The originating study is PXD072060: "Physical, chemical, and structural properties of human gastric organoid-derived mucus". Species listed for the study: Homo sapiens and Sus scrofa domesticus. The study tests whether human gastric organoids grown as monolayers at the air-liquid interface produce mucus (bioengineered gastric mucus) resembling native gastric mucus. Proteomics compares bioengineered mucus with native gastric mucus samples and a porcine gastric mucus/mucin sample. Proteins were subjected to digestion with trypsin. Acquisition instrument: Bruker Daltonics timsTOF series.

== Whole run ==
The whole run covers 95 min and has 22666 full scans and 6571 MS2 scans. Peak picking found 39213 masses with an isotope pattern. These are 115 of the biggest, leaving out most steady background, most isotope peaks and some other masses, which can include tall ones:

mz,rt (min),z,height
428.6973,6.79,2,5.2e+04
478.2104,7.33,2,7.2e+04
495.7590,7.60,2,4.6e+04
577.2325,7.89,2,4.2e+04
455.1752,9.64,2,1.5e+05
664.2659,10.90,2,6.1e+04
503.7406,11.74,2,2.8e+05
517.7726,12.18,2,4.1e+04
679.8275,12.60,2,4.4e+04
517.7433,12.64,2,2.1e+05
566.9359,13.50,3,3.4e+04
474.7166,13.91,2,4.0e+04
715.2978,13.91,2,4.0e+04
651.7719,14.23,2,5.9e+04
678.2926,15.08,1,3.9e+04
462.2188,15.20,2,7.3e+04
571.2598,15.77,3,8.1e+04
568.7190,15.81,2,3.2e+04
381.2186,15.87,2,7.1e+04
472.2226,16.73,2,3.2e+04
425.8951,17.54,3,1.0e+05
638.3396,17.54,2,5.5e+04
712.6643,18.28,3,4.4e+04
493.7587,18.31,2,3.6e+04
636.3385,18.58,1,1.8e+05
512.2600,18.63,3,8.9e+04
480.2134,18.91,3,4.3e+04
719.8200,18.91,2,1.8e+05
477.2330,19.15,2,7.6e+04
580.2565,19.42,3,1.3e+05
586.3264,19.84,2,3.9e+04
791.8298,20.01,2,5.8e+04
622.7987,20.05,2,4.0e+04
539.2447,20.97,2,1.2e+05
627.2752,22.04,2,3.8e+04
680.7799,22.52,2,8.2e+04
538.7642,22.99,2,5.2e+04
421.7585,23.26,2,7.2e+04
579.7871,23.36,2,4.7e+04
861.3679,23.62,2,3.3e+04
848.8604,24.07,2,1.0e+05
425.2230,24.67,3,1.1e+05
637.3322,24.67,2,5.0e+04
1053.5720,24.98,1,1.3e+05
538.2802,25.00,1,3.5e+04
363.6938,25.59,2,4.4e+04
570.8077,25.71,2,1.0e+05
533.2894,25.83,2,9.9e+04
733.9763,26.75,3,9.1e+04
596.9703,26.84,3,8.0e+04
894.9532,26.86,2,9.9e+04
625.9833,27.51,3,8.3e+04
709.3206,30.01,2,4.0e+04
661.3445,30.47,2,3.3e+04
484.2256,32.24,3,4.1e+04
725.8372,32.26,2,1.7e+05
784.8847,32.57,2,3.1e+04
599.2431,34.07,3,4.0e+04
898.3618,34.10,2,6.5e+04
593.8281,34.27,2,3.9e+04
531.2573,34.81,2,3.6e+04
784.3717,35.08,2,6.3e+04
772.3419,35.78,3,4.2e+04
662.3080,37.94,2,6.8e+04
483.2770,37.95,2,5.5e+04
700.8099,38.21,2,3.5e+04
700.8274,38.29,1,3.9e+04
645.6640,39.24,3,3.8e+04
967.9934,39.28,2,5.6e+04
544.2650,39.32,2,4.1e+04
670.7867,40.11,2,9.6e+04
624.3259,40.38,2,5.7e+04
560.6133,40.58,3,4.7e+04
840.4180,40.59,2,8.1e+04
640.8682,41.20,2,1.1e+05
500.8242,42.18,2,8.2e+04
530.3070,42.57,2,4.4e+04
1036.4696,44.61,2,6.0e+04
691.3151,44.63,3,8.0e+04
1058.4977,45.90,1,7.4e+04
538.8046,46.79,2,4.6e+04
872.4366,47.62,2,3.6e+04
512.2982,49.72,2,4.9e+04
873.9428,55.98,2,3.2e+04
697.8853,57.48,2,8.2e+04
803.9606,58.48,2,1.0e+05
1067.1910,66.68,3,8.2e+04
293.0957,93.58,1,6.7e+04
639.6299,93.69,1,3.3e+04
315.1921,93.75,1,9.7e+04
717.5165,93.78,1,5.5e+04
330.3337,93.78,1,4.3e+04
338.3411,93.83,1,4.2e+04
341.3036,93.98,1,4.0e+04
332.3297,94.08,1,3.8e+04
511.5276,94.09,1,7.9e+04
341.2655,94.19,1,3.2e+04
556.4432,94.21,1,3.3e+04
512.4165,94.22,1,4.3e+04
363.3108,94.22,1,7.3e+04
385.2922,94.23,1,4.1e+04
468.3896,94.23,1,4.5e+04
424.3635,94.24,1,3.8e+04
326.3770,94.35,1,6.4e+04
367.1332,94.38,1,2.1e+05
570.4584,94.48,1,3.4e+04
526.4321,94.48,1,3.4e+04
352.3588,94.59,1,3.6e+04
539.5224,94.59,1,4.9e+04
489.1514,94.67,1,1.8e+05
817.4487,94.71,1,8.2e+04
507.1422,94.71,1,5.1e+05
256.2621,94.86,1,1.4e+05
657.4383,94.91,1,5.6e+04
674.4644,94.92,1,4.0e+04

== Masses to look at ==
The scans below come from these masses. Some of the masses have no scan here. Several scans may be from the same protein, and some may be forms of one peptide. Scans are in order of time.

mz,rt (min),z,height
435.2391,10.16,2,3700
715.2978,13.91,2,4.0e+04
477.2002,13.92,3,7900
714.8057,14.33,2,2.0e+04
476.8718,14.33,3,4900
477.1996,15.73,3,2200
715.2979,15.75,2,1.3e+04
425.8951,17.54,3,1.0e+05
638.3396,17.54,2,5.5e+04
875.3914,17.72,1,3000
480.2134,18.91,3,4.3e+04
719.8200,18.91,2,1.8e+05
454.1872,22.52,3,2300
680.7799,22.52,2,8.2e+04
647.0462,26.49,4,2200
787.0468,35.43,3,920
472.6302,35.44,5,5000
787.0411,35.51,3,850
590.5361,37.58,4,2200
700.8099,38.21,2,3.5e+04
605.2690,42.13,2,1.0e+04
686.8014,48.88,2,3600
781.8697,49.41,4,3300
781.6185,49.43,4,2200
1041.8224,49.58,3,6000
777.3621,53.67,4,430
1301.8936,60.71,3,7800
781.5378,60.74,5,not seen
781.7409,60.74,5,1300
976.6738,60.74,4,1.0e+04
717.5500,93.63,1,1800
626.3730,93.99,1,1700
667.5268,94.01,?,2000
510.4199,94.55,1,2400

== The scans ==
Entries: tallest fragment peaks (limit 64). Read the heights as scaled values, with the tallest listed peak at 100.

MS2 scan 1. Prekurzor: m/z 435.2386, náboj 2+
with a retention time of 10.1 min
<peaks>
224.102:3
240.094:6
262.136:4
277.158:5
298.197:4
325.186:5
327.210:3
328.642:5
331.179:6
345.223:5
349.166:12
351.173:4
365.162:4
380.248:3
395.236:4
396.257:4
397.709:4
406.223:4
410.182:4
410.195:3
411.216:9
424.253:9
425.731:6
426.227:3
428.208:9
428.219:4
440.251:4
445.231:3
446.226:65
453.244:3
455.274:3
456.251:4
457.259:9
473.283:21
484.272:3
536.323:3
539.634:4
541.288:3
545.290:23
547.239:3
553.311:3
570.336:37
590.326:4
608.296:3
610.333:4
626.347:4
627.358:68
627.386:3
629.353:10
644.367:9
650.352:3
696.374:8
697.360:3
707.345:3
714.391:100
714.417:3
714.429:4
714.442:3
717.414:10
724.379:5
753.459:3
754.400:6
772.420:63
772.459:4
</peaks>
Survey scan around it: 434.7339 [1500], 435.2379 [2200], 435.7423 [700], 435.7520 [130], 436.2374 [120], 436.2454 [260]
Peak annotations:
262.136,y(2)
349.166,y(3)
446.226,y(4)
545.290,y(5)
644.367,y(6)
772.420,y(8)
325.186,b(4)
424.253,b(5)
428.219,y(4)-18
626.347,y(6)-18
754.400,y(8)-18
590.326,b(7)-18
396.257,a(5)
426.227,p-18^2
Best hit: PGAVVPSDK
Estimated confidence: secure, 99%

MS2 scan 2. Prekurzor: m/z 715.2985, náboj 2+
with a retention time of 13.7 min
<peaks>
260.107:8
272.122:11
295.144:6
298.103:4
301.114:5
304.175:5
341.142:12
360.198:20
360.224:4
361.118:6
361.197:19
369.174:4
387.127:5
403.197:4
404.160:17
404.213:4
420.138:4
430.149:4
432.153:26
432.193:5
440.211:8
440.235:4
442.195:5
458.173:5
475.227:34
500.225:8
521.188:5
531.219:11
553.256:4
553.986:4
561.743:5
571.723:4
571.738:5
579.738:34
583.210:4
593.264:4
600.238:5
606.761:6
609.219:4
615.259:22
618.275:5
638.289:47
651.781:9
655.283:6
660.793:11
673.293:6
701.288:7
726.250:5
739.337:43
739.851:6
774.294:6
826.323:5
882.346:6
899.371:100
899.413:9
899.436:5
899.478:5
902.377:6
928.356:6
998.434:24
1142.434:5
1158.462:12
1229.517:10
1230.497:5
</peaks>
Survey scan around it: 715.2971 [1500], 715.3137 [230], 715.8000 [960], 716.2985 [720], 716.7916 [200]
Peak annotations:
360.198,y(3)
475.227,y(4)
638.289,y(5)
739.337,y(6)
899.371,y(7)
998.434,y(8)
1158.462,y(9)
579.738,y(9)^2
1229.517,y(10)
615.259,y(10)^2
272.122,b(3)
432.153,b(4)
531.219,b(5)
882.346,y(7)-17
774.294,b(7)-18
404.160,a(4)
260.107,int(C[Carbamidomethyl]V)
301.114,int(N[Deamidated]GQ)
361.118,int(EAC[Carbamidomethyl])
420.138,int(C[Carbamidomethyl]VC[Carbamidomethyl])
521.188,int(C[Carbamidomethyl]VC[Carbamidomethyl]T)
Best hit: AEAC[Carbamidomethyl]VC[Carbamidomethyl]TYN[Deamidated]GQR
Estimated confidence: secure, 99%

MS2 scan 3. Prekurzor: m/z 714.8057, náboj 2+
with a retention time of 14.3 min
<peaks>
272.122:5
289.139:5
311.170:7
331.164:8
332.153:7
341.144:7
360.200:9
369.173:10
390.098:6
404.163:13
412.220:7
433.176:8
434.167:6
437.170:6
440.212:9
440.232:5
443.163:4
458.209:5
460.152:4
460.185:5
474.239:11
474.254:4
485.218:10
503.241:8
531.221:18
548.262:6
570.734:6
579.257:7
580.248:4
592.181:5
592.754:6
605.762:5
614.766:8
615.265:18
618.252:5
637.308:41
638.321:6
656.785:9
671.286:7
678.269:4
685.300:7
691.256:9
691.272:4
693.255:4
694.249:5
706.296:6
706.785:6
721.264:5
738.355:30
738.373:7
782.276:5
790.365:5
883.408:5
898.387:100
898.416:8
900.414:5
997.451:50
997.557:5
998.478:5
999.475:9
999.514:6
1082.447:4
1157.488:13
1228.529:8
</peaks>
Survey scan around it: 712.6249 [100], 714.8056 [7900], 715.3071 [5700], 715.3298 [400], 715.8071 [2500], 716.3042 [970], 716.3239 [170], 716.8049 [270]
Compared with scan 2, this peptide measures about 0.99 Da lighter. Shared peaks include that scan's b(3), b(5) and y(3). Shifted by that mass: scan 2's y(4) to 474.239, y(5) to 637.308, y(6) to 738.355, y(7) to 898.387, y(8) to 997.451.
Peak annotations:
360.200,y(3)
474.239,y(4)
637.308,y(5)
738.355,y(6)
898.387,y(7)
997.451,y(8)
1157.488,y(9)
1228.529,y(10)
614.766,y(10)^2
272.122,b(3)
531.221,b(5)
691.256,b(6)
570.734,y(9)-17^2
605.762,y(10)-18^2
706.296,p-17^2
460.185,int(EAC[Carbamidomethyl]V)
Best hit: AEAC[Carbamidomethyl]VC[Carbamidomethyl]TYNGQR
Estimated confidence: secure, 99%

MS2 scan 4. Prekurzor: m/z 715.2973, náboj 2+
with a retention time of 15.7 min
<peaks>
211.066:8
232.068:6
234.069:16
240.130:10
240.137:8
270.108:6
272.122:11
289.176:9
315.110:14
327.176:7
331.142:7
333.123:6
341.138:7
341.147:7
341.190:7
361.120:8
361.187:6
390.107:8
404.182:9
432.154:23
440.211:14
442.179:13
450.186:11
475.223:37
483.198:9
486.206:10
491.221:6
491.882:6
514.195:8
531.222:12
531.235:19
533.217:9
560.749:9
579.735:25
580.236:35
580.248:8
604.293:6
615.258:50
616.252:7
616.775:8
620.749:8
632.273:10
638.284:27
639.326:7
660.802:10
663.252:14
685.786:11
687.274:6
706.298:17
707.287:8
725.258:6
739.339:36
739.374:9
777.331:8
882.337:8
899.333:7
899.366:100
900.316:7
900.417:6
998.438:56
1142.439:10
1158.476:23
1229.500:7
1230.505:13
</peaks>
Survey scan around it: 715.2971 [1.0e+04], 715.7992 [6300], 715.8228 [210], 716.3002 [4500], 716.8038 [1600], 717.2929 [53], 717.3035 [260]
The same precursor as scan 2, but 2 min later. The peaks in common include scan 2's y(5), y(6), y(7), y(8), y(9), y(9)^2, y(10) and y(10)^2.
Peak annotations:
475.223,y(4)
638.284,y(5)
739.339,y(6)
899.366,y(7)
450.186,y(7)^2
998.438,y(8)
1158.476,y(9)
579.735,y(9)^2
1229.500,y(10)
615.258,y(10)^2
272.122,b(3)
432.154,b(4)
531.222,b(5)
882.337,y(7)-17
706.298,p-18^2
331.142,int(AC[Carbamidomethyl]V)
580.236,y(9)^2 13C
Best hit: AEAC[Carbamidomethyl]VC[Carbamidomethyl]TYN[Deamidated]GQR
Estimated confidence: favoured, 70%
Other candidates: AEAC[Carbamidomethyl]VC[Carbamidomethyl]TYNGQ[Deamidated]R (outside chance, 30%)

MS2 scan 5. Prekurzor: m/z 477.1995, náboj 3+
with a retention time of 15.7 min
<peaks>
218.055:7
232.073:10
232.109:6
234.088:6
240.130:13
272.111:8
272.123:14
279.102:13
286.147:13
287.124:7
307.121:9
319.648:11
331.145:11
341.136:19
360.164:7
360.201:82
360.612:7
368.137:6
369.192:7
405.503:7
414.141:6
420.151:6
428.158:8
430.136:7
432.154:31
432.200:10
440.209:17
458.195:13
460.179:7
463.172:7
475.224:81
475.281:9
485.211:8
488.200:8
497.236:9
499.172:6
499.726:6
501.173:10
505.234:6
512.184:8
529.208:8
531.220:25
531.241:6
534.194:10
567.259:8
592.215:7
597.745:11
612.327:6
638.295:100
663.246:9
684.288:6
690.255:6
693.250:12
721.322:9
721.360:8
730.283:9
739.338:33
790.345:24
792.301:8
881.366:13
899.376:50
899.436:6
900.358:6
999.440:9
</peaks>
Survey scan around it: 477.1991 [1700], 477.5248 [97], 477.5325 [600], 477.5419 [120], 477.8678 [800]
The same neutral mass as scan 2, in a different charge state, but 2 min later. Recurring here: scan 2's b(3), b(4), b(5), y(3), y(4), y(5), y(6) and y(7).
Peak annotations:
360.201,y(3)
475.224,y(4)
638.295,y(5)
319.648,y(5)^2
739.338,y(6)
899.376,y(7)
499.726,y(8)^2
272.123,b(3)
432.154,b(4)
531.220,b(5)
792.301,b(7)
286.147,y(2)-17
458.195,y(4)-17
721.322,y(6)-18
881.366,y(7)-18
414.141,b(4)-18
232.073,int(AC[Carbamidomethyl])
331.145,int(AC[Carbamidomethyl]V)
Best hit: AEAC[Carbamidomethyl]VC[Carbamidomethyl]TYN[Deamidated]GQR
Estimated confidence: secure, 99%

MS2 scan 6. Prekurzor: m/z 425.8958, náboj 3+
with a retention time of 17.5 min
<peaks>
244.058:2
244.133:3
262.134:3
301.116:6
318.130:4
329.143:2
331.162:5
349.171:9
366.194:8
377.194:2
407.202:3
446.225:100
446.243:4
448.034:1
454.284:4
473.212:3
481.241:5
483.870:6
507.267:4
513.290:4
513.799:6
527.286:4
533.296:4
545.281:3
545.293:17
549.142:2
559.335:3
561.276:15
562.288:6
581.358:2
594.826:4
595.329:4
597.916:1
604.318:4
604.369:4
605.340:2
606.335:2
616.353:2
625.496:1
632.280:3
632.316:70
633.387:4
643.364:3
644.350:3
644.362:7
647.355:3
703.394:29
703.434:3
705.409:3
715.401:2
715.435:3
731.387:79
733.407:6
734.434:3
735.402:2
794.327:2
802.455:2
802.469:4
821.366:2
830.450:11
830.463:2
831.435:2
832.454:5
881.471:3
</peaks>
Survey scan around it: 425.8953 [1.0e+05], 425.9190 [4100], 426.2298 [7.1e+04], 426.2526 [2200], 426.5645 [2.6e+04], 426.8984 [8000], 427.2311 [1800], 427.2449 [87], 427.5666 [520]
Against scan 1, this peptide measures about 406.20 Da heavier. Recurring here: that scan's y(3), y(4), y(5) and y(6). Moved by the same mass: that scan's b(4) to 731.387 (b(7) here), b(5) to 830.450 (b(8) here).
Peak annotations:
349.171,y(3)
446.225,y(4)
545.293,y(5)
644.362,y(6)
715.401,y(7)
513.290,y(10)^2
594.826,y(11)^2
407.202,b(3)
561.276,b(5)
632.316,b(6)
731.387,b(7)
366.194,b(7)^2
830.450,b(8)
244.133,y(2)-18
331.162,y(3)-18
527.286,y(5)-18
604.318,a(6)
703.394,a(7)
802.455,a(8)
595.329,y(11)^2 13C
Best hit: SYRPGAVVPSDK
Estimated confidence: secure, 99%

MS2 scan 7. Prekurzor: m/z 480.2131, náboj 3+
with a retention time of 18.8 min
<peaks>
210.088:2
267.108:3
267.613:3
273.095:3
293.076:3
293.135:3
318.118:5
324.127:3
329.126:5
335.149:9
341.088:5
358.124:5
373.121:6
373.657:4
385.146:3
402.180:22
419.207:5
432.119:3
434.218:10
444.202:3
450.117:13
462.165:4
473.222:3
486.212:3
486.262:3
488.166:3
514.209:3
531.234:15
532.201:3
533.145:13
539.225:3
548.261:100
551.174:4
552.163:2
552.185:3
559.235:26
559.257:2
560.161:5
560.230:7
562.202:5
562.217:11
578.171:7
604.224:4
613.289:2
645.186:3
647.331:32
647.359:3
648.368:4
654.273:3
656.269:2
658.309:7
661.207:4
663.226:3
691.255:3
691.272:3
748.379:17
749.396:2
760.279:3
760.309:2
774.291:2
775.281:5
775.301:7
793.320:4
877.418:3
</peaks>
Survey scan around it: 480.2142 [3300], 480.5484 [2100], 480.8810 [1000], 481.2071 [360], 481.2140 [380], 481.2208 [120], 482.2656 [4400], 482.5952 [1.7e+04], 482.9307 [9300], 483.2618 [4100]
Peak annotations:
335.149,y(2)
434.218,y(3)
548.261,y(4)
647.331,y(5)
748.379,y(6)
877.418,y(7)
402.180,b(3)
562.217,b(4)
691.255,b(5)
531.234,y(4)-17
654.273,y(10)-18^2
774.291,b(6)-18
775.281,b(6)-17
473.222,int(VNVC[Carbamidomethyl])
578.171,int(QC[Carbamidomethyl]C[Carbamidomethyl]E)
Best hit: IQC[Carbamidomethyl]C[Carbamidomethyl]ETVNVC[Carbamidomethyl]R
Estimated confidence: secure, 99%

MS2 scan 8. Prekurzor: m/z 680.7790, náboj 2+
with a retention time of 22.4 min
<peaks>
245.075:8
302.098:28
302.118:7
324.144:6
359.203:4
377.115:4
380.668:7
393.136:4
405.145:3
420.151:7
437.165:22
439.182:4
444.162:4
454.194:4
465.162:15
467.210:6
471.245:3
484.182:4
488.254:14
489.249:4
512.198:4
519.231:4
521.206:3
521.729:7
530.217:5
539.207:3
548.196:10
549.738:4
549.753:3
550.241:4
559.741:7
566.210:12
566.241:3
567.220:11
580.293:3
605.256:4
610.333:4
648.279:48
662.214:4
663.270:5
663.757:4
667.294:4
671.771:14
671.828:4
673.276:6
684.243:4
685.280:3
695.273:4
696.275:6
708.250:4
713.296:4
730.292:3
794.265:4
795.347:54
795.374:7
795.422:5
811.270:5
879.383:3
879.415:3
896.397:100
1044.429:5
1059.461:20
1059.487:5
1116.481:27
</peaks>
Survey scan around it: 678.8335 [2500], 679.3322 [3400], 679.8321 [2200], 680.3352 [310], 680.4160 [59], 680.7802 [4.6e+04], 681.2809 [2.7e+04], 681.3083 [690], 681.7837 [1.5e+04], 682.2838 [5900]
Peak annotations:
359.203,y(3)
488.254,y(4)
648.279,y(5)
795.347,y(6)
896.397,y(7)
1059.461,y(8)
1116.481,y(9)
245.075,b(2)
302.098,b(3)
465.162,b(4)
566.210,b(5)
879.383,y(7)-17
549.738,y(9)-18^2
548.196,b(5)-18
695.273,b(6)-18
437.165,a(4)
671.771,p-18^2
377.115,int(C[Carbamidomethyl]ES)
550.241,y(9)-18^2 13C
Best hit: DEGYTFC[Carbamidomethyl]ESPR
Estimated confidence: secure, 99%

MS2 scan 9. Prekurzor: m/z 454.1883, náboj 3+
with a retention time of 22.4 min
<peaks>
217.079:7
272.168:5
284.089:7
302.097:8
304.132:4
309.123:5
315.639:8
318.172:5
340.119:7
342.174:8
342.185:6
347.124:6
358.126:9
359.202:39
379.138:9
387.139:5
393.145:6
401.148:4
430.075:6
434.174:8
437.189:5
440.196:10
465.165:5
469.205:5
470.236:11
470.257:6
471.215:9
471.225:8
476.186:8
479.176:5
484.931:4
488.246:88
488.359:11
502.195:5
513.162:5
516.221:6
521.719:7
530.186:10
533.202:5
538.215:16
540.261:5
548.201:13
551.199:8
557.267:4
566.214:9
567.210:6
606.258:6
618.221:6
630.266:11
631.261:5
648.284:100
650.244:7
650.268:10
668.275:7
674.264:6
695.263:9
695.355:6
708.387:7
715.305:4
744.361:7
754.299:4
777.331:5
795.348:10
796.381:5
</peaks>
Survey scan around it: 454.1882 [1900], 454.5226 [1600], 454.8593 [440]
The same neutral mass as scan 8, in a different charge state and at about the same time. Recurring here: that scan's b(3), b(4), b(5), y(3), y(4), y(5) and y(6).
Peak annotations:
272.168,y(2)
359.202,y(3)
488.246,y(4)
648.284,y(5)
795.348,y(6)
302.097,b(3)
465.165,b(4)
566.214,b(5)
342.174,y(3)-17
470.236,y(4)-18
471.215,y(4)-17
630.266,y(5)-18
631.261,y(5)-17
315.639,y(5)-18^2
777.331,y(6)-18
521.719,y(8)-17^2
284.089,b(3)-18
548.201,b(5)-18
695.263,b(6)-18
217.079,a(2)
538.215,a(5)
469.205,int(GYTF)
Best hit: DEGYTFC[Carbamidomethyl]ESPR
Estimated confidence: secure, 99%

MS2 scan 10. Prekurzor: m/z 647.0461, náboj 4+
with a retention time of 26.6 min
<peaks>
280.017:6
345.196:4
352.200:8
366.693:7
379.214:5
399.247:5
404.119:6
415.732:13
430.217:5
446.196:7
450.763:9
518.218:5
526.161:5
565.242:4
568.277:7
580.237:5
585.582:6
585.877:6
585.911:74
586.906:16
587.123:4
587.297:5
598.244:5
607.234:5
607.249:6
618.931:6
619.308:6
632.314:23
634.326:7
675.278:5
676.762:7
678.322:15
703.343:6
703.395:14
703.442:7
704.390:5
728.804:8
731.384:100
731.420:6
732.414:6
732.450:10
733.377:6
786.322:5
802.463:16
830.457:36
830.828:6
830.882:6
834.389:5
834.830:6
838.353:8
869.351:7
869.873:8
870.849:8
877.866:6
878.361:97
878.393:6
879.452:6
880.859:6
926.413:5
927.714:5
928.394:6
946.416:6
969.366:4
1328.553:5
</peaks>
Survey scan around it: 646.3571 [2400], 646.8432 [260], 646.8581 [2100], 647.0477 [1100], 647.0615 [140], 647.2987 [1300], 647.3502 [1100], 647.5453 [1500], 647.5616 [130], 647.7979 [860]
Against scan 6, the neutral mass is about 1309.49 Da heavier. Shared peaks include that scan's b(6), b(7) and b(8).
Peak annotations:
565.242,y(4)
678.322,y(5)
838.353,y(6)
607.234,y(9)^2
728.804,y(11)^2
786.322,y(12)^2
878.361,y(14)^2
585.911,y(14)^3
618.931,y(15)^3
632.314,b(6)
731.384,b(7)
830.457,b(8)
415.732,b(8)^2
830.882,b(15)^2
518.218,y(8)-18^2
598.244,y(9)-18^2
869.351,y(14)-18^2
379.214,a(3)
802.463,a(8)
Best hit: SYRPGAVVPSDKN[Deamidated]C[Carbamidomethyl]QSC[Carbamidomethyl]LC[Carbamidomethyl]TER
Estimated confidence: favoured, 75%
Other candidates: SYRPGAVVPSDKNC[Carbamidomethyl]Q[Deamidated]SC[Carbamidomethyl]LC[Carbamidomethyl]TER (outside chance, 15%)

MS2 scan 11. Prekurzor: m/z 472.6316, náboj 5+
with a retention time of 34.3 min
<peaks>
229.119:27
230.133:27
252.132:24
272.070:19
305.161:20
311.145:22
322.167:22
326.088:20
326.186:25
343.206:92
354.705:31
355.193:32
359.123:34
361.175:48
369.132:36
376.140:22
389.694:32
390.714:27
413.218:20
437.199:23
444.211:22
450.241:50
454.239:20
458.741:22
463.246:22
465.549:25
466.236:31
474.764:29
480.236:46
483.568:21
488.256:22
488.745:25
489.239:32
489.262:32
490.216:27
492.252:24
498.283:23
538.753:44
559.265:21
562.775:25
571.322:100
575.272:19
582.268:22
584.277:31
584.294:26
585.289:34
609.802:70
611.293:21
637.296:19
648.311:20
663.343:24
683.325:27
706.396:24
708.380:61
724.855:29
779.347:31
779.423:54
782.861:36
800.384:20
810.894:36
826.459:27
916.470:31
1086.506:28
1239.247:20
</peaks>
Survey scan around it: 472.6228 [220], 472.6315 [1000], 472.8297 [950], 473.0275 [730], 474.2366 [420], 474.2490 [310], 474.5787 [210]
Peak annotations:
343.206,y(3)
571.322,y(5)
708.380,y(6)
779.423,y(7)
916.470,y(8)
458.741,y(8)^2
538.753,y(9)^2
609.802,y(11)^2
683.325,y(12)^2
810.894,y(15)^2
326.186,y(3)-17
454.239,y(4)-18
724.855,y(13)-18^2
272.070,b(2)-17
584.294,b(5)-18
361.175,b(6)-18^2
779.347,b(7)-17
389.694,b(7)-18^2
488.745,b(9)-18^2
489.239,b(9)-17^2
229.119,int(VE)
369.132,int(AC[Carbamidomethyl]H)
Best hit: QC[Carbamidomethyl]SILHGPTFAAC[Carbamidomethyl]HAHVEPAR
Estimated confidence: probable, 90%

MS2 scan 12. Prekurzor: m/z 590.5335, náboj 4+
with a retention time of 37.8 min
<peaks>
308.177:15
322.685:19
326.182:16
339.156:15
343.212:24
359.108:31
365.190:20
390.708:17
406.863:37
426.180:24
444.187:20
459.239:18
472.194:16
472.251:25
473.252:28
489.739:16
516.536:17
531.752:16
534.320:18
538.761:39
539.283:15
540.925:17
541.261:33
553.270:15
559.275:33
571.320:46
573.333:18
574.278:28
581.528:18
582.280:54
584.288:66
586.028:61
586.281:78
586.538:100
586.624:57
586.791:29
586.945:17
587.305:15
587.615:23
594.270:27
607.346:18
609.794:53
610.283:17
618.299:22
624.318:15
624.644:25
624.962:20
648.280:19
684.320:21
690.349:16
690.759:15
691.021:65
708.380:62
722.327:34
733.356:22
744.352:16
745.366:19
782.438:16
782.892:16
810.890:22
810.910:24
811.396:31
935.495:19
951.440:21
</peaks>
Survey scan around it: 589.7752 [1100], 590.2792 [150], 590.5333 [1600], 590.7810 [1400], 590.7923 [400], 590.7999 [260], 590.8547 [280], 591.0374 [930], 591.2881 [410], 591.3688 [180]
Same neutral mass as scan 11, at another charge, but 3 min later. Recurring here: scan 11's y(3), y(5), y(6), y(9)^2, y(11)^2 and y(15)^2.
Peak annotations:
343.212,y(3)
472.251,y(4)
571.320,y(5)
708.380,y(6)
538.761,y(9)^2
574.278,y(10)^2
609.794,y(11)^2
406.863,y(11)^3
810.890,y(15)^2
540.925,y(15)^3
586.624,y(16)^3
624.318,y(17)^3
691.021,y(19)^3
744.352,y(20)^3
722.327,b(13)^2
326.182,y(3)-17
359.108,b(3)-17
472.194,b(4)-17
584.288,b(5)-18
586.028,p-18^4
586.281,p-17^4
648.280,int(PTFAAC[Carbamidomethyl])
541.261,y(15)^3 13C
586.538,p-17^4 13C
586.791,p-17^4 13C2
811.396,y(15)^2 13C
Best hit: QC[Carbamidomethyl]SILHGPTFAAC[Carbamidomethyl]HAHVEPAR
Estimated confidence: secure, 99%

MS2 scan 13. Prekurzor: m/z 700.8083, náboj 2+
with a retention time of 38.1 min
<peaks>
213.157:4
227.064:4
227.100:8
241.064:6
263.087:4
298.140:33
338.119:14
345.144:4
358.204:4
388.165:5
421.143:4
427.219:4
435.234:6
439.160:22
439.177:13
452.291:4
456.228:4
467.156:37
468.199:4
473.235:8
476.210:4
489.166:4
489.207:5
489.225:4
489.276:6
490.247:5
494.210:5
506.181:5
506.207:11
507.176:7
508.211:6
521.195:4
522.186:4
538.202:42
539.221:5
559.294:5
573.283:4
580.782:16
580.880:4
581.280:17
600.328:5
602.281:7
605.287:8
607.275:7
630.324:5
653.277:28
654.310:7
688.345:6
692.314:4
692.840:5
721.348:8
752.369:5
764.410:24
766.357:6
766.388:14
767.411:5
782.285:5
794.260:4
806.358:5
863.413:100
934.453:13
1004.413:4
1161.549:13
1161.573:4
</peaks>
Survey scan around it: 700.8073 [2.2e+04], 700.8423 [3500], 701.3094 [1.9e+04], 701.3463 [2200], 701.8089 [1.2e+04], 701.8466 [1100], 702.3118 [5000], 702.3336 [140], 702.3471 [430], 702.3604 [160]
Peak annotations:
506.207,y(4)
653.277,y(5)
766.357,y(6)
863.413,y(7)
934.453,y(8)
580.782,y(10)^2
241.064,b(2)
338.119,b(3)
467.156,b(4)
538.202,b(5)
227.100,int(PE)
298.140,int(PEA)
507.176,int(FDED)
602.281,int(PIFDE)
581.280,y(10)^2 13C
Best hit: C[Pyro-carbamidomethyl]PPEAPIFDEDK
Estimated confidence: favoured, 75%
Other candidates: another sequence or form (outside chance, 25%)

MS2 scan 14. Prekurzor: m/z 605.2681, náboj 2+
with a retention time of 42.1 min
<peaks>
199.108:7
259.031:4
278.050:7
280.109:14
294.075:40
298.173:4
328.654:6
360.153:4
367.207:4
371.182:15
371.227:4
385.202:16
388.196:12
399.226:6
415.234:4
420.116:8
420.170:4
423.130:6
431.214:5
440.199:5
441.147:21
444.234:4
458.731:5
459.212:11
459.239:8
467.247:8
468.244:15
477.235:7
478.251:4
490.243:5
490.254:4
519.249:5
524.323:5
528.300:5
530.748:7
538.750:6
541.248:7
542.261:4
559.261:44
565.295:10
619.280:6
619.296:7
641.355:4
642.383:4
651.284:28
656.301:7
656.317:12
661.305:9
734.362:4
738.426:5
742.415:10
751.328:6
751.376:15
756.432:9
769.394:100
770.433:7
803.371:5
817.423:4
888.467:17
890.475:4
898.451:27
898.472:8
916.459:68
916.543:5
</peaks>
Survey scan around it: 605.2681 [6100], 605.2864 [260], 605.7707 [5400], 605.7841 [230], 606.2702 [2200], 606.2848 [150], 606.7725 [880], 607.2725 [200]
Peak annotations:
294.075,y(2)
441.147,y(3)
651.284,y(5)
199.108,b(2)
399.226,b(4)
559.261,b(5)
656.301,b(6)
769.394,b(7)
916.459,b(8)
423.130,y(3)-18
541.248,b(5)-18
751.376,b(7)-18
898.451,b(8)-18
888.467,a(8)
Best hit: TPSIC[Carbamidomethyl]PLFC[Carbamidomethyl]D
Estimated confidence: secure, 98%

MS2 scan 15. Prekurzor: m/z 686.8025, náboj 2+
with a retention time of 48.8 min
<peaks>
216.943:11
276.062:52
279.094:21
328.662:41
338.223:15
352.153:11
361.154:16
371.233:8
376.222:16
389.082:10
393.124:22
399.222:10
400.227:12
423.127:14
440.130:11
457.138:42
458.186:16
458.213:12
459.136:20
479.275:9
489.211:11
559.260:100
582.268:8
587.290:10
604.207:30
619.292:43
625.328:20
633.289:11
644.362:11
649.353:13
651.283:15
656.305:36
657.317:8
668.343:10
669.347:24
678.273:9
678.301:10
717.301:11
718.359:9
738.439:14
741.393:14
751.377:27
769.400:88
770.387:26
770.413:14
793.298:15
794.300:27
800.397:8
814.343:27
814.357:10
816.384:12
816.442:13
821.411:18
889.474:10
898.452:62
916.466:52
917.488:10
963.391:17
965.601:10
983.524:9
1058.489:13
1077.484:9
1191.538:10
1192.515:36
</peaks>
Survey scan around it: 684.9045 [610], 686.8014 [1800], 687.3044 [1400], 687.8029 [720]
Compared with scan 14, the neutral mass is about 163.07 Da heavier. The peaks in common include scan 14's b(4), b(5), b(6), b(7) and b(8). Moved by the same mass: that scan's y(2) to 457.138 (y(3) here), y(3) to 604.207 (y(4) here), y(5) to 814.343 (y(6) here).
Peak annotations:
457.138,y(3)
604.207,y(4)
717.301,y(5)
814.343,y(6)
399.222,b(4)
559.260,b(5)
656.305,b(6)
769.400,b(7)
916.466,b(8)
1191.538,b(10)
279.094,y(2)-18
751.377,b(7)-18
898.452,b(8)-18
1058.489,b(9)-18
371.233,a(4)
678.273,p-17^2
361.154,int(SIC[Carbamidomethyl])
668.343,int(PSIC[Carbamidomethyl]PL)
Best hit: TPSIC[Carbamidomethyl]PLFC[Carbamidomethyl]DY
Estimated confidence: secure, 99%

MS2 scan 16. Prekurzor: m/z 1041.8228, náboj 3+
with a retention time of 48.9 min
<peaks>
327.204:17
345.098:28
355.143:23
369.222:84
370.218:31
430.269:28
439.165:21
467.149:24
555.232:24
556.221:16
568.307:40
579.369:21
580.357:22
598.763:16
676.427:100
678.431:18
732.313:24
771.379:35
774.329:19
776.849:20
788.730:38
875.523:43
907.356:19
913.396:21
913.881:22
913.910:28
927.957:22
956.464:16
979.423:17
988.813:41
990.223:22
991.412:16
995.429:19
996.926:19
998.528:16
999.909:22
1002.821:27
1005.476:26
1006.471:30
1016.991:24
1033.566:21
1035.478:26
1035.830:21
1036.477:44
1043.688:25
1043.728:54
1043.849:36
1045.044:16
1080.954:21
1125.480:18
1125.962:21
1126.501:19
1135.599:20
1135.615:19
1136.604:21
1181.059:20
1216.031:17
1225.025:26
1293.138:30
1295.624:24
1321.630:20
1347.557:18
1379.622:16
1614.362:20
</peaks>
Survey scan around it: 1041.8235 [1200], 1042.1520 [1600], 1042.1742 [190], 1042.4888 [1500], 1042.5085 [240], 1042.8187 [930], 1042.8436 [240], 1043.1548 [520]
Peak annotations:
369.222,y(3)
579.369,y(5)
676.427,y(6)
1135.599,y(10)
568.307,y(10)^2
355.143,b(3)
555.232,b(5)
1125.480,b(19)^2
1036.477,b(18)-18^2
1216.031,b(21)-17^2
1035.830,p-18^3
1136.604,y(10) 13C
Best hit: C[Carbamidomethyl]PPEAPIFDEDKMQC[Carbamidomethyl]VATC[Carbamidomethyl]PTPPLPPR
Estimated confidence: probable, 90%

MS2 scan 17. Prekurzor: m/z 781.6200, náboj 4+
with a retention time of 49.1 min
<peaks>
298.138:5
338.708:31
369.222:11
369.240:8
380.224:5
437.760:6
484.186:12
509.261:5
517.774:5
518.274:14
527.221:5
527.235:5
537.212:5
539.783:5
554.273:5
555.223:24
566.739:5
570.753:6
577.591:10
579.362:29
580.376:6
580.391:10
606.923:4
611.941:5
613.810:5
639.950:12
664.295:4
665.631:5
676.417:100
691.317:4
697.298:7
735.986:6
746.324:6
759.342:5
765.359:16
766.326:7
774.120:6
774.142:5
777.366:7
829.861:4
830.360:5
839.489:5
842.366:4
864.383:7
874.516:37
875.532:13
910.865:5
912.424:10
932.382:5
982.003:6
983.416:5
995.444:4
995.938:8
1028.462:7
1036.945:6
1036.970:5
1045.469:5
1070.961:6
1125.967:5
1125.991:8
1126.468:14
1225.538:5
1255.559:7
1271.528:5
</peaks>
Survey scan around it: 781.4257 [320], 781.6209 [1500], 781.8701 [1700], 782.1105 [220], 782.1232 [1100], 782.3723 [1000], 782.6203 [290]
Same neutral mass as scan 16, at another charge and at about the same time. Recurring here: scan 16's b(5), y(3), y(5) and y(6).
Peak annotations:
369.222,y(3)
579.362,y(5)
676.417,y(6)
338.708,y(6)^2
874.516,y(8)
437.760,y(8)^2
517.774,y(9)^2
484.186,b(4)
555.223,b(5)
765.359,b(7)
912.424,b(8)
1271.528,b(11)
829.861,b(14)^2
1045.469,b(18)^2
380.224,y(7)-18^2
509.261,y(9)-17^2
537.212,b(5)-18
691.317,b(12)-18^2
1036.945,b(18)-17^2
777.366,p-17^4
298.138,int(PEA)
830.360,b(14)^2 13C
Best hit: C[Carbamidomethyl]PPEAPIFDEDKMQC[Carbamidomethyl]VATC[Carbamidomethyl]PTPPLPPR
Estimated confidence: probable, 90%

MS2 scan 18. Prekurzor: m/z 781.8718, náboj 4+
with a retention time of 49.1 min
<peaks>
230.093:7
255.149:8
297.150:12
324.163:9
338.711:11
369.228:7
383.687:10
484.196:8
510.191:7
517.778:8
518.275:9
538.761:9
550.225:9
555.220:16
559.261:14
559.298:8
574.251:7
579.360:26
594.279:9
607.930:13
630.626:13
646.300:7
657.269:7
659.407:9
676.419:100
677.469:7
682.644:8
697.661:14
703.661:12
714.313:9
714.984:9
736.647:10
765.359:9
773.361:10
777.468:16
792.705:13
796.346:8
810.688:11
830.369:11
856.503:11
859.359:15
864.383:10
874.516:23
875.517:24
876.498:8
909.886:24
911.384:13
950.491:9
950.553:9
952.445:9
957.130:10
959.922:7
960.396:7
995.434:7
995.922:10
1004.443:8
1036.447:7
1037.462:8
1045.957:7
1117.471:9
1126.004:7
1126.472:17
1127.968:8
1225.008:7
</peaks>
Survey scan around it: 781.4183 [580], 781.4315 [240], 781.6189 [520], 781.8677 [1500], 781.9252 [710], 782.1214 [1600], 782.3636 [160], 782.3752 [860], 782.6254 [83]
Peak annotations:
369.228,y(3)
579.360,y(5)
676.419,y(6)
338.711,y(6)^2
777.468,y(7)
874.516,y(8)
517.778,y(9)^2
555.220,b(5)
765.359,b(7)
909.886,b(15)^2
255.149,y(2)-17
856.503,y(8)-18
559.298,y(10)-18^2
1036.447,b(18)-18^2
230.093,a(2)
518.275,y(9)^2 13C
875.517,y(8) 13C
Best hit: C[Carbamidomethyl]PPEAPIFDEDKMQC[Carbamidomethyl]VATC[Carbamidomethyl]PTPPLPPR selected as M+1
Estimated confidence: probable, 85%
Other candidates: another sequence or form (outside chance, 15%)

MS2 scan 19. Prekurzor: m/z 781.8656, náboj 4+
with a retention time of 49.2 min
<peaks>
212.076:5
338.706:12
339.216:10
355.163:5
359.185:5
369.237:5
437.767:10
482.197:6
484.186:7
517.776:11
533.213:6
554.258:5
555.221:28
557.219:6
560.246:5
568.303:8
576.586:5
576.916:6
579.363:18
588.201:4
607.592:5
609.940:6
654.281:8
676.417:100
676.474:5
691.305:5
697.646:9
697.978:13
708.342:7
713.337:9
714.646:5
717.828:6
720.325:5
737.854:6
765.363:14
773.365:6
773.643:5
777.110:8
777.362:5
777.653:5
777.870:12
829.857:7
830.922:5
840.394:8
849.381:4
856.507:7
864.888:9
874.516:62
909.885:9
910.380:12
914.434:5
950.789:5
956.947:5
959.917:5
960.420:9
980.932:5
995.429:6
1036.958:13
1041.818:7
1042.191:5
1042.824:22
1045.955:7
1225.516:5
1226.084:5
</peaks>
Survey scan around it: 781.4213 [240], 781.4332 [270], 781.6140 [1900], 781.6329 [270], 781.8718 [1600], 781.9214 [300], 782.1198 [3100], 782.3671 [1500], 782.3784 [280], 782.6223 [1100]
Peak annotations:
579.363,y(5)
676.417,y(6)
338.706,y(6)^2
874.516,y(8)
437.767,y(8)^2
517.776,y(9)^2
568.303,y(10)^2
484.186,b(4)
555.221,b(5)
765.363,b(7)
910.380,b(15)^2
959.917,b(16)^2
995.429,b(17)^2
1045.955,b(18)^2
856.507,y(8)-18
691.305,b(12)-18^2
1036.958,b(18)-18^2
777.362,p-18^4
960.420,b(16)^2 13C
Best hit: C[Carbamidomethyl]PPEAPIFDEDKMQ[Deamidated]C[Carbamidomethyl]VATC[Carbamidomethyl]PTPPLPPR
Estimated confidence: uncertain, 45%
Other candidates: C[Carbamidomethyl]PPEAPIFDEDKMQC[Carbamidomethyl]VATC[Carbamidomethyl]PTPPLPPR selected as M+1 (outside chance, 35%); another sequence or form (outside chance, 20%)

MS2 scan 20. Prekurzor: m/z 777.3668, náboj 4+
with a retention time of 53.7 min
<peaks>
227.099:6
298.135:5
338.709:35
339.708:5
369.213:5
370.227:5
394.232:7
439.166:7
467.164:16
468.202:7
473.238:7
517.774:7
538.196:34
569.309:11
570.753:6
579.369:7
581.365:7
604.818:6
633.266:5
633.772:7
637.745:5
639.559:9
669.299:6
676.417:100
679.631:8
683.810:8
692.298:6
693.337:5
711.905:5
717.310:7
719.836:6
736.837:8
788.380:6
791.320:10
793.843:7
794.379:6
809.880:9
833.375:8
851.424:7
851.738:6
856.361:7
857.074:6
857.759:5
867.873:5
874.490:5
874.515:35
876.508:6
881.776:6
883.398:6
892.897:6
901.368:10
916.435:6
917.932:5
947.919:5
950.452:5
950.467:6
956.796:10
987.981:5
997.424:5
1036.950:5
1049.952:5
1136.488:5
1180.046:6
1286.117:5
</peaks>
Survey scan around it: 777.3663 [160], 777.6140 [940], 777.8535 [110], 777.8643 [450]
Peak annotations:
579.369,y(5)
676.417,y(6)
338.709,y(6)^2
874.515,y(8)
517.774,y(9)^2
1180.046,y(20)^2
857.074,y(22)^3
467.164,b(4)
538.196,b(5)
901.368,b(15)^2
1036.950,b(18)^2
788.380,y(14)-18^2
439.166,a(4)
473.238,int(PIFD)
717.310,int(PIFDED)
Best hit: C[Pyro-carbamidomethyl]PPEAPIFDEDKMQC[Carbamidomethyl]VATC[Carbamidomethyl]PTPPLPPR
Estimated confidence: outside chance, 35%
Other candidates: another sequence or form (favoured, 65%)

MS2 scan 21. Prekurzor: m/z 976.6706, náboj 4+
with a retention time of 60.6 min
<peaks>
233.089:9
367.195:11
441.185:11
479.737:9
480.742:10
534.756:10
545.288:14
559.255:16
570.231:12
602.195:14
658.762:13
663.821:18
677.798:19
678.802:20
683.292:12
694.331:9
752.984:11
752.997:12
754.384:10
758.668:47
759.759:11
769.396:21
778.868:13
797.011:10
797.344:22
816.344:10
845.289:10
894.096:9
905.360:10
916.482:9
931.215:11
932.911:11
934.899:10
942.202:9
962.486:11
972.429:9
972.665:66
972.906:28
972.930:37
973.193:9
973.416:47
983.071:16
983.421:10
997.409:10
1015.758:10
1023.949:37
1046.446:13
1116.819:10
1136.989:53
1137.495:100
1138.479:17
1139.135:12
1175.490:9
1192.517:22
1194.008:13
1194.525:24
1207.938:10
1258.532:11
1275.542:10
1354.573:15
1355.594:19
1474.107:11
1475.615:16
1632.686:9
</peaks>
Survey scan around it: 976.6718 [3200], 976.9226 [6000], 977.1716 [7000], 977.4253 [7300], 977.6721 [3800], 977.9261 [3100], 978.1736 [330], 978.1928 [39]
Peak annotations:
545.288,y(4)
479.737,y(8)^2
1023.949,y(16)^2
1136.989,y(18)^2
1194.008,y(19)^2
1275.542,y(20)^2
559.255,b(5)
769.396,b(7)
1354.573,b(11)
1137.495,y(18)^2 13C
Best hit: TPSIC[Carbamidomethyl]PLFC[Carbamidomethyl]DYYNPEGQC[Carbamidomethyl]EWHYQPC[Carbamidomethyl]GVPC[Carbamidomethyl]LR
Estimated confidence: probable, 90%

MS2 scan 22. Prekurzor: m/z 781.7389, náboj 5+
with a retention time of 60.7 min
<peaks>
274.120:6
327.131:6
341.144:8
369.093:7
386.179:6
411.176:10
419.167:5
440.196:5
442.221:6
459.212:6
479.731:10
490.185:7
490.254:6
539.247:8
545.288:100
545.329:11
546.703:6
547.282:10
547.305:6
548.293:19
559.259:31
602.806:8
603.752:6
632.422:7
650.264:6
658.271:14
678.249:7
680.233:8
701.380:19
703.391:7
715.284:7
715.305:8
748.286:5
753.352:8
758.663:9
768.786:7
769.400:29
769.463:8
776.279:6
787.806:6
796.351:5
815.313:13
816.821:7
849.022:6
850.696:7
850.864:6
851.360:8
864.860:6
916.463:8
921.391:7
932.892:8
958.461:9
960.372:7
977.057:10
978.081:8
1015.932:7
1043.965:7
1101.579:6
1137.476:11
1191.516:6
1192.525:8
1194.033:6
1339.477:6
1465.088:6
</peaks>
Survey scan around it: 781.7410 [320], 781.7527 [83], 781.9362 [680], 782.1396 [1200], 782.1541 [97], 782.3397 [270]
Peak annotations:
545.288,y(4)
701.380,y(6)
958.461,y(8)
479.731,y(8)^2
1194.033,y(19)^2
796.351,y(19)^3
850.696,y(20)^3
559.259,b(5)
769.400,b(7)
916.463,b(8)
1191.516,b(10)
1465.088,b(23)-17^2
341.144,int(NPE)
1192.525,b(10) 13C
Best hit: TPSIC[Carbamidomethyl]PLFC[Carbamidomethyl]DYYNPEGQC[Carbamidomethyl]EWHYQPC[Carbamidomethyl]GVPC[Carbamidomethyl]LR selected as M+1
Estimated confidence: favoured, 75%
Other candidates: TPSIC[Carbamidomethyl]PLFC[Carbamidomethyl]DYYNPEGQC[Carbamidomethyl]EWHYQ[Deamidated]PC[Carbamidomethyl]GVPC[Carbamidomethyl]LR (outside chance, 5%); another sequence or form (outside chance, 20%)

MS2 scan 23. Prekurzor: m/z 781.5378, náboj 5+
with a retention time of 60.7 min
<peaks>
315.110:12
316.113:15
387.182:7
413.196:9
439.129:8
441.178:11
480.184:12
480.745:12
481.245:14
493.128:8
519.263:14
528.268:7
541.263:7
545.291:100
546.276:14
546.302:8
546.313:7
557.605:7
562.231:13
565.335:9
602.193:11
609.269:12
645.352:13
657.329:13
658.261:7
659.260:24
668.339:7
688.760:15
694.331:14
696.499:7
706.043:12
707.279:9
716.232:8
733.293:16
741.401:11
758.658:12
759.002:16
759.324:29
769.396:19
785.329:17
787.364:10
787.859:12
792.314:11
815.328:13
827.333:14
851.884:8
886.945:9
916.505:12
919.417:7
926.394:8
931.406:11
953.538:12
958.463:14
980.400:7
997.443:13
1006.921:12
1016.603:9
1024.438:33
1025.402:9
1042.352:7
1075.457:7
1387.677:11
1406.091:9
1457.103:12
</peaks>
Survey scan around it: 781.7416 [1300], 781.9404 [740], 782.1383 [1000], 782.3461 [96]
Peak annotations:
545.291,y(4)
958.463,y(8)
931.406,y(14)^2
769.396,b(7)
528.268,y(4)-17
1406.091,y(22)-17^2
741.401,a(7)
Best hit: TPSIC[Carbamidomethyl]PLFC[Carbamidomethyl]DYYNPEGQC[Carbamidomethyl]EWHYQPC[Carbamidomethyl]GVPC[Carbamidomethyl]LR
Estimated confidence: uncertain, 60%
Other candidates: another sequence or form (uncertain, 40%)

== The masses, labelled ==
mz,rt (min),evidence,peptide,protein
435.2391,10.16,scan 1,PGAVVPSDK,MUC5AC
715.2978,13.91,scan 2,AEAC[Carbamidomethyl]VC[Carbamidomethyl]TYN[Deamidated]GQR,MUC5AC
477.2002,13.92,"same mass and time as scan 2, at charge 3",AEAC[Carbamidomethyl]VC[Carbamidomethyl]TYN[Deamidated]GQR,MUC5AC
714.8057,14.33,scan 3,AEAC[Carbamidomethyl]VC[Carbamidomethyl]TYNGQR,MUC5AC
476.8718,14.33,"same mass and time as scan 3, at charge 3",AEAC[Carbamidomethyl]VC[Carbamidomethyl]TYNGQR,MUC5AC
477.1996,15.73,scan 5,AEAC[Carbamidomethyl]VC[Carbamidomethyl]TYN[Deamidated]GQR,MUC5AC
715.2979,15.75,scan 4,AEAC[Carbamidomethyl]VC[Carbamidomethyl]TYN[Deamidated]GQR (site uncertain),MUC5AC
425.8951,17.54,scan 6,SYRPGAVVPSDK,MUC5AC
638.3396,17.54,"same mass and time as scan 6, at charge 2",SYRPGAVVPSDK,MUC5AC
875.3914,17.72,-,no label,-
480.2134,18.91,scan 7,IQC[Carbamidomethyl]C[Carbamidomethyl]ETVNVC[Carbamidomethyl]R,MUC5AC
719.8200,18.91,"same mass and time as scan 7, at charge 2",IQC[Carbamidomethyl]C[Carbamidomethyl]ETVNVC[Carbamidomethyl]R,MUC5AC
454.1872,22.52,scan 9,DEGYTFC[Carbamidomethyl]ESPR,MUC5AC
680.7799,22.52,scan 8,DEGYTFC[Carbamidomethyl]ESPR,MUC5AC
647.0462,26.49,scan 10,SYRPGAVVPSDKN[Deamidated]C[Carbamidomethyl]QSC[Carbamidomethyl]LC[Carbamidomethyl]TER (site uncertain),MUC5AC
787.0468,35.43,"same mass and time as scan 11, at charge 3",QC[Carbamidomethyl]SILHGPTFAAC[Carbamidomethyl]HAHVEPAR,MUC5AC
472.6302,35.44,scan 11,QC[Carbamidomethyl]SILHGPTFAAC[Carbamidomethyl]HAHVEPAR,MUC5AC
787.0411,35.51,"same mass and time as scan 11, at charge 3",QC[Carbamidomethyl]SILHGPTFAAC[Carbamidomethyl]HAHVEPAR,MUC5AC
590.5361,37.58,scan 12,QC[Carbamidomethyl]SILHGPTFAAC[Carbamidomethyl]HAHVEPAR,MUC5AC
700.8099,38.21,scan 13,C[Pyro-carbamidomethyl]PPEAPIFDEDK (uncertain),"MUC5AC, if the peptide is right"
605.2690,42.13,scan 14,TPSIC[Carbamidomethyl]PLFC[Carbamidomethyl]D,MUC5AC
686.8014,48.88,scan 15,TPSIC[Carbamidomethyl]PLFC[Carbamidomethyl]DY,MUC5AC
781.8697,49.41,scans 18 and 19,C[Carbamidomethyl]PPEAPIFDEDKMQC[Carbamidomethyl]VATC[Carbamidomethyl]PTPPLPPR selected as M+1,MUC5AC
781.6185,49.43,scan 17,C[Carbamidomethyl]PPEAPIFDEDKMQC[Carbamidomethyl]VATC[Carbamidomethyl]PTPPLPPR,MUC5AC
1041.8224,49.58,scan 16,C[Carbamidomethyl]PPEAPIFDEDKMQC[Carbamidomethyl]VATC[Carbamidomethyl]PTPPLPPR,MUC5AC
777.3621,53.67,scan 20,C[Pyro-carbamidomethyl]PPEAPIFDEDKMQC[Carbamidomethyl]VATC[Carbamidomethyl]PTPPLPPR (only a guess),"MUC5AC, if the peptide is right"
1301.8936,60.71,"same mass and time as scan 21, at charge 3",TPSIC[Carbamidomethyl]PLFC[Carbamidomethyl]DYYNPEGQC[Carbamidomethyl]EWHYQPC[Carbamidomethyl]GVPC[Carbamidomethyl]LR,MUC5AC
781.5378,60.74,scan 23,TPSIC[Carbamidomethyl]PLFC[Carbamidomethyl]DYYNPEGQC[Carbamidomethyl]EWHYQPC[Carbamidomethyl]GVPC[Carbamidomethyl]LR (uncertain),"MUC5AC, if the peptide is right"
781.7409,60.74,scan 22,TPSIC[Carbamidomethyl]PLFC[Carbamidomethyl]DYYNPEGQC[Carbamidomethyl]EWHYQPC[Carbamidomethyl]GVPC[Carbamidomethyl]LR selected as M+1 (uncertain),"MUC5AC, if the peptide is right"
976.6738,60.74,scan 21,TPSIC[Carbamidomethyl]PLFC[Carbamidomethyl]DYYNPEGQC[Carbamidomethyl]EWHYQPC[Carbamidomethyl]GVPC[Carbamidomethyl]LR,MUC5AC
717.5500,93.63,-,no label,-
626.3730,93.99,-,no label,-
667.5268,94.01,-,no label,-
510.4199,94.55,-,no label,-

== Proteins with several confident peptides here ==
- Scans 1, 2, 3, 4, 5, 6, 7, 8, 9, 10, 11, 12, 14, 15, 16, 17, 18 and 21: 11 peptides of Mucin-5AC (MUC5AC, P98088). These scans cover residues 1094-1114, 1157-1187, 1210-1236, 1243-1264, 1272-1283, 1610-1620 and 1668-1678 of its 5654 residues. Scans 13, 19, 20, 22 and 23 may belong here too.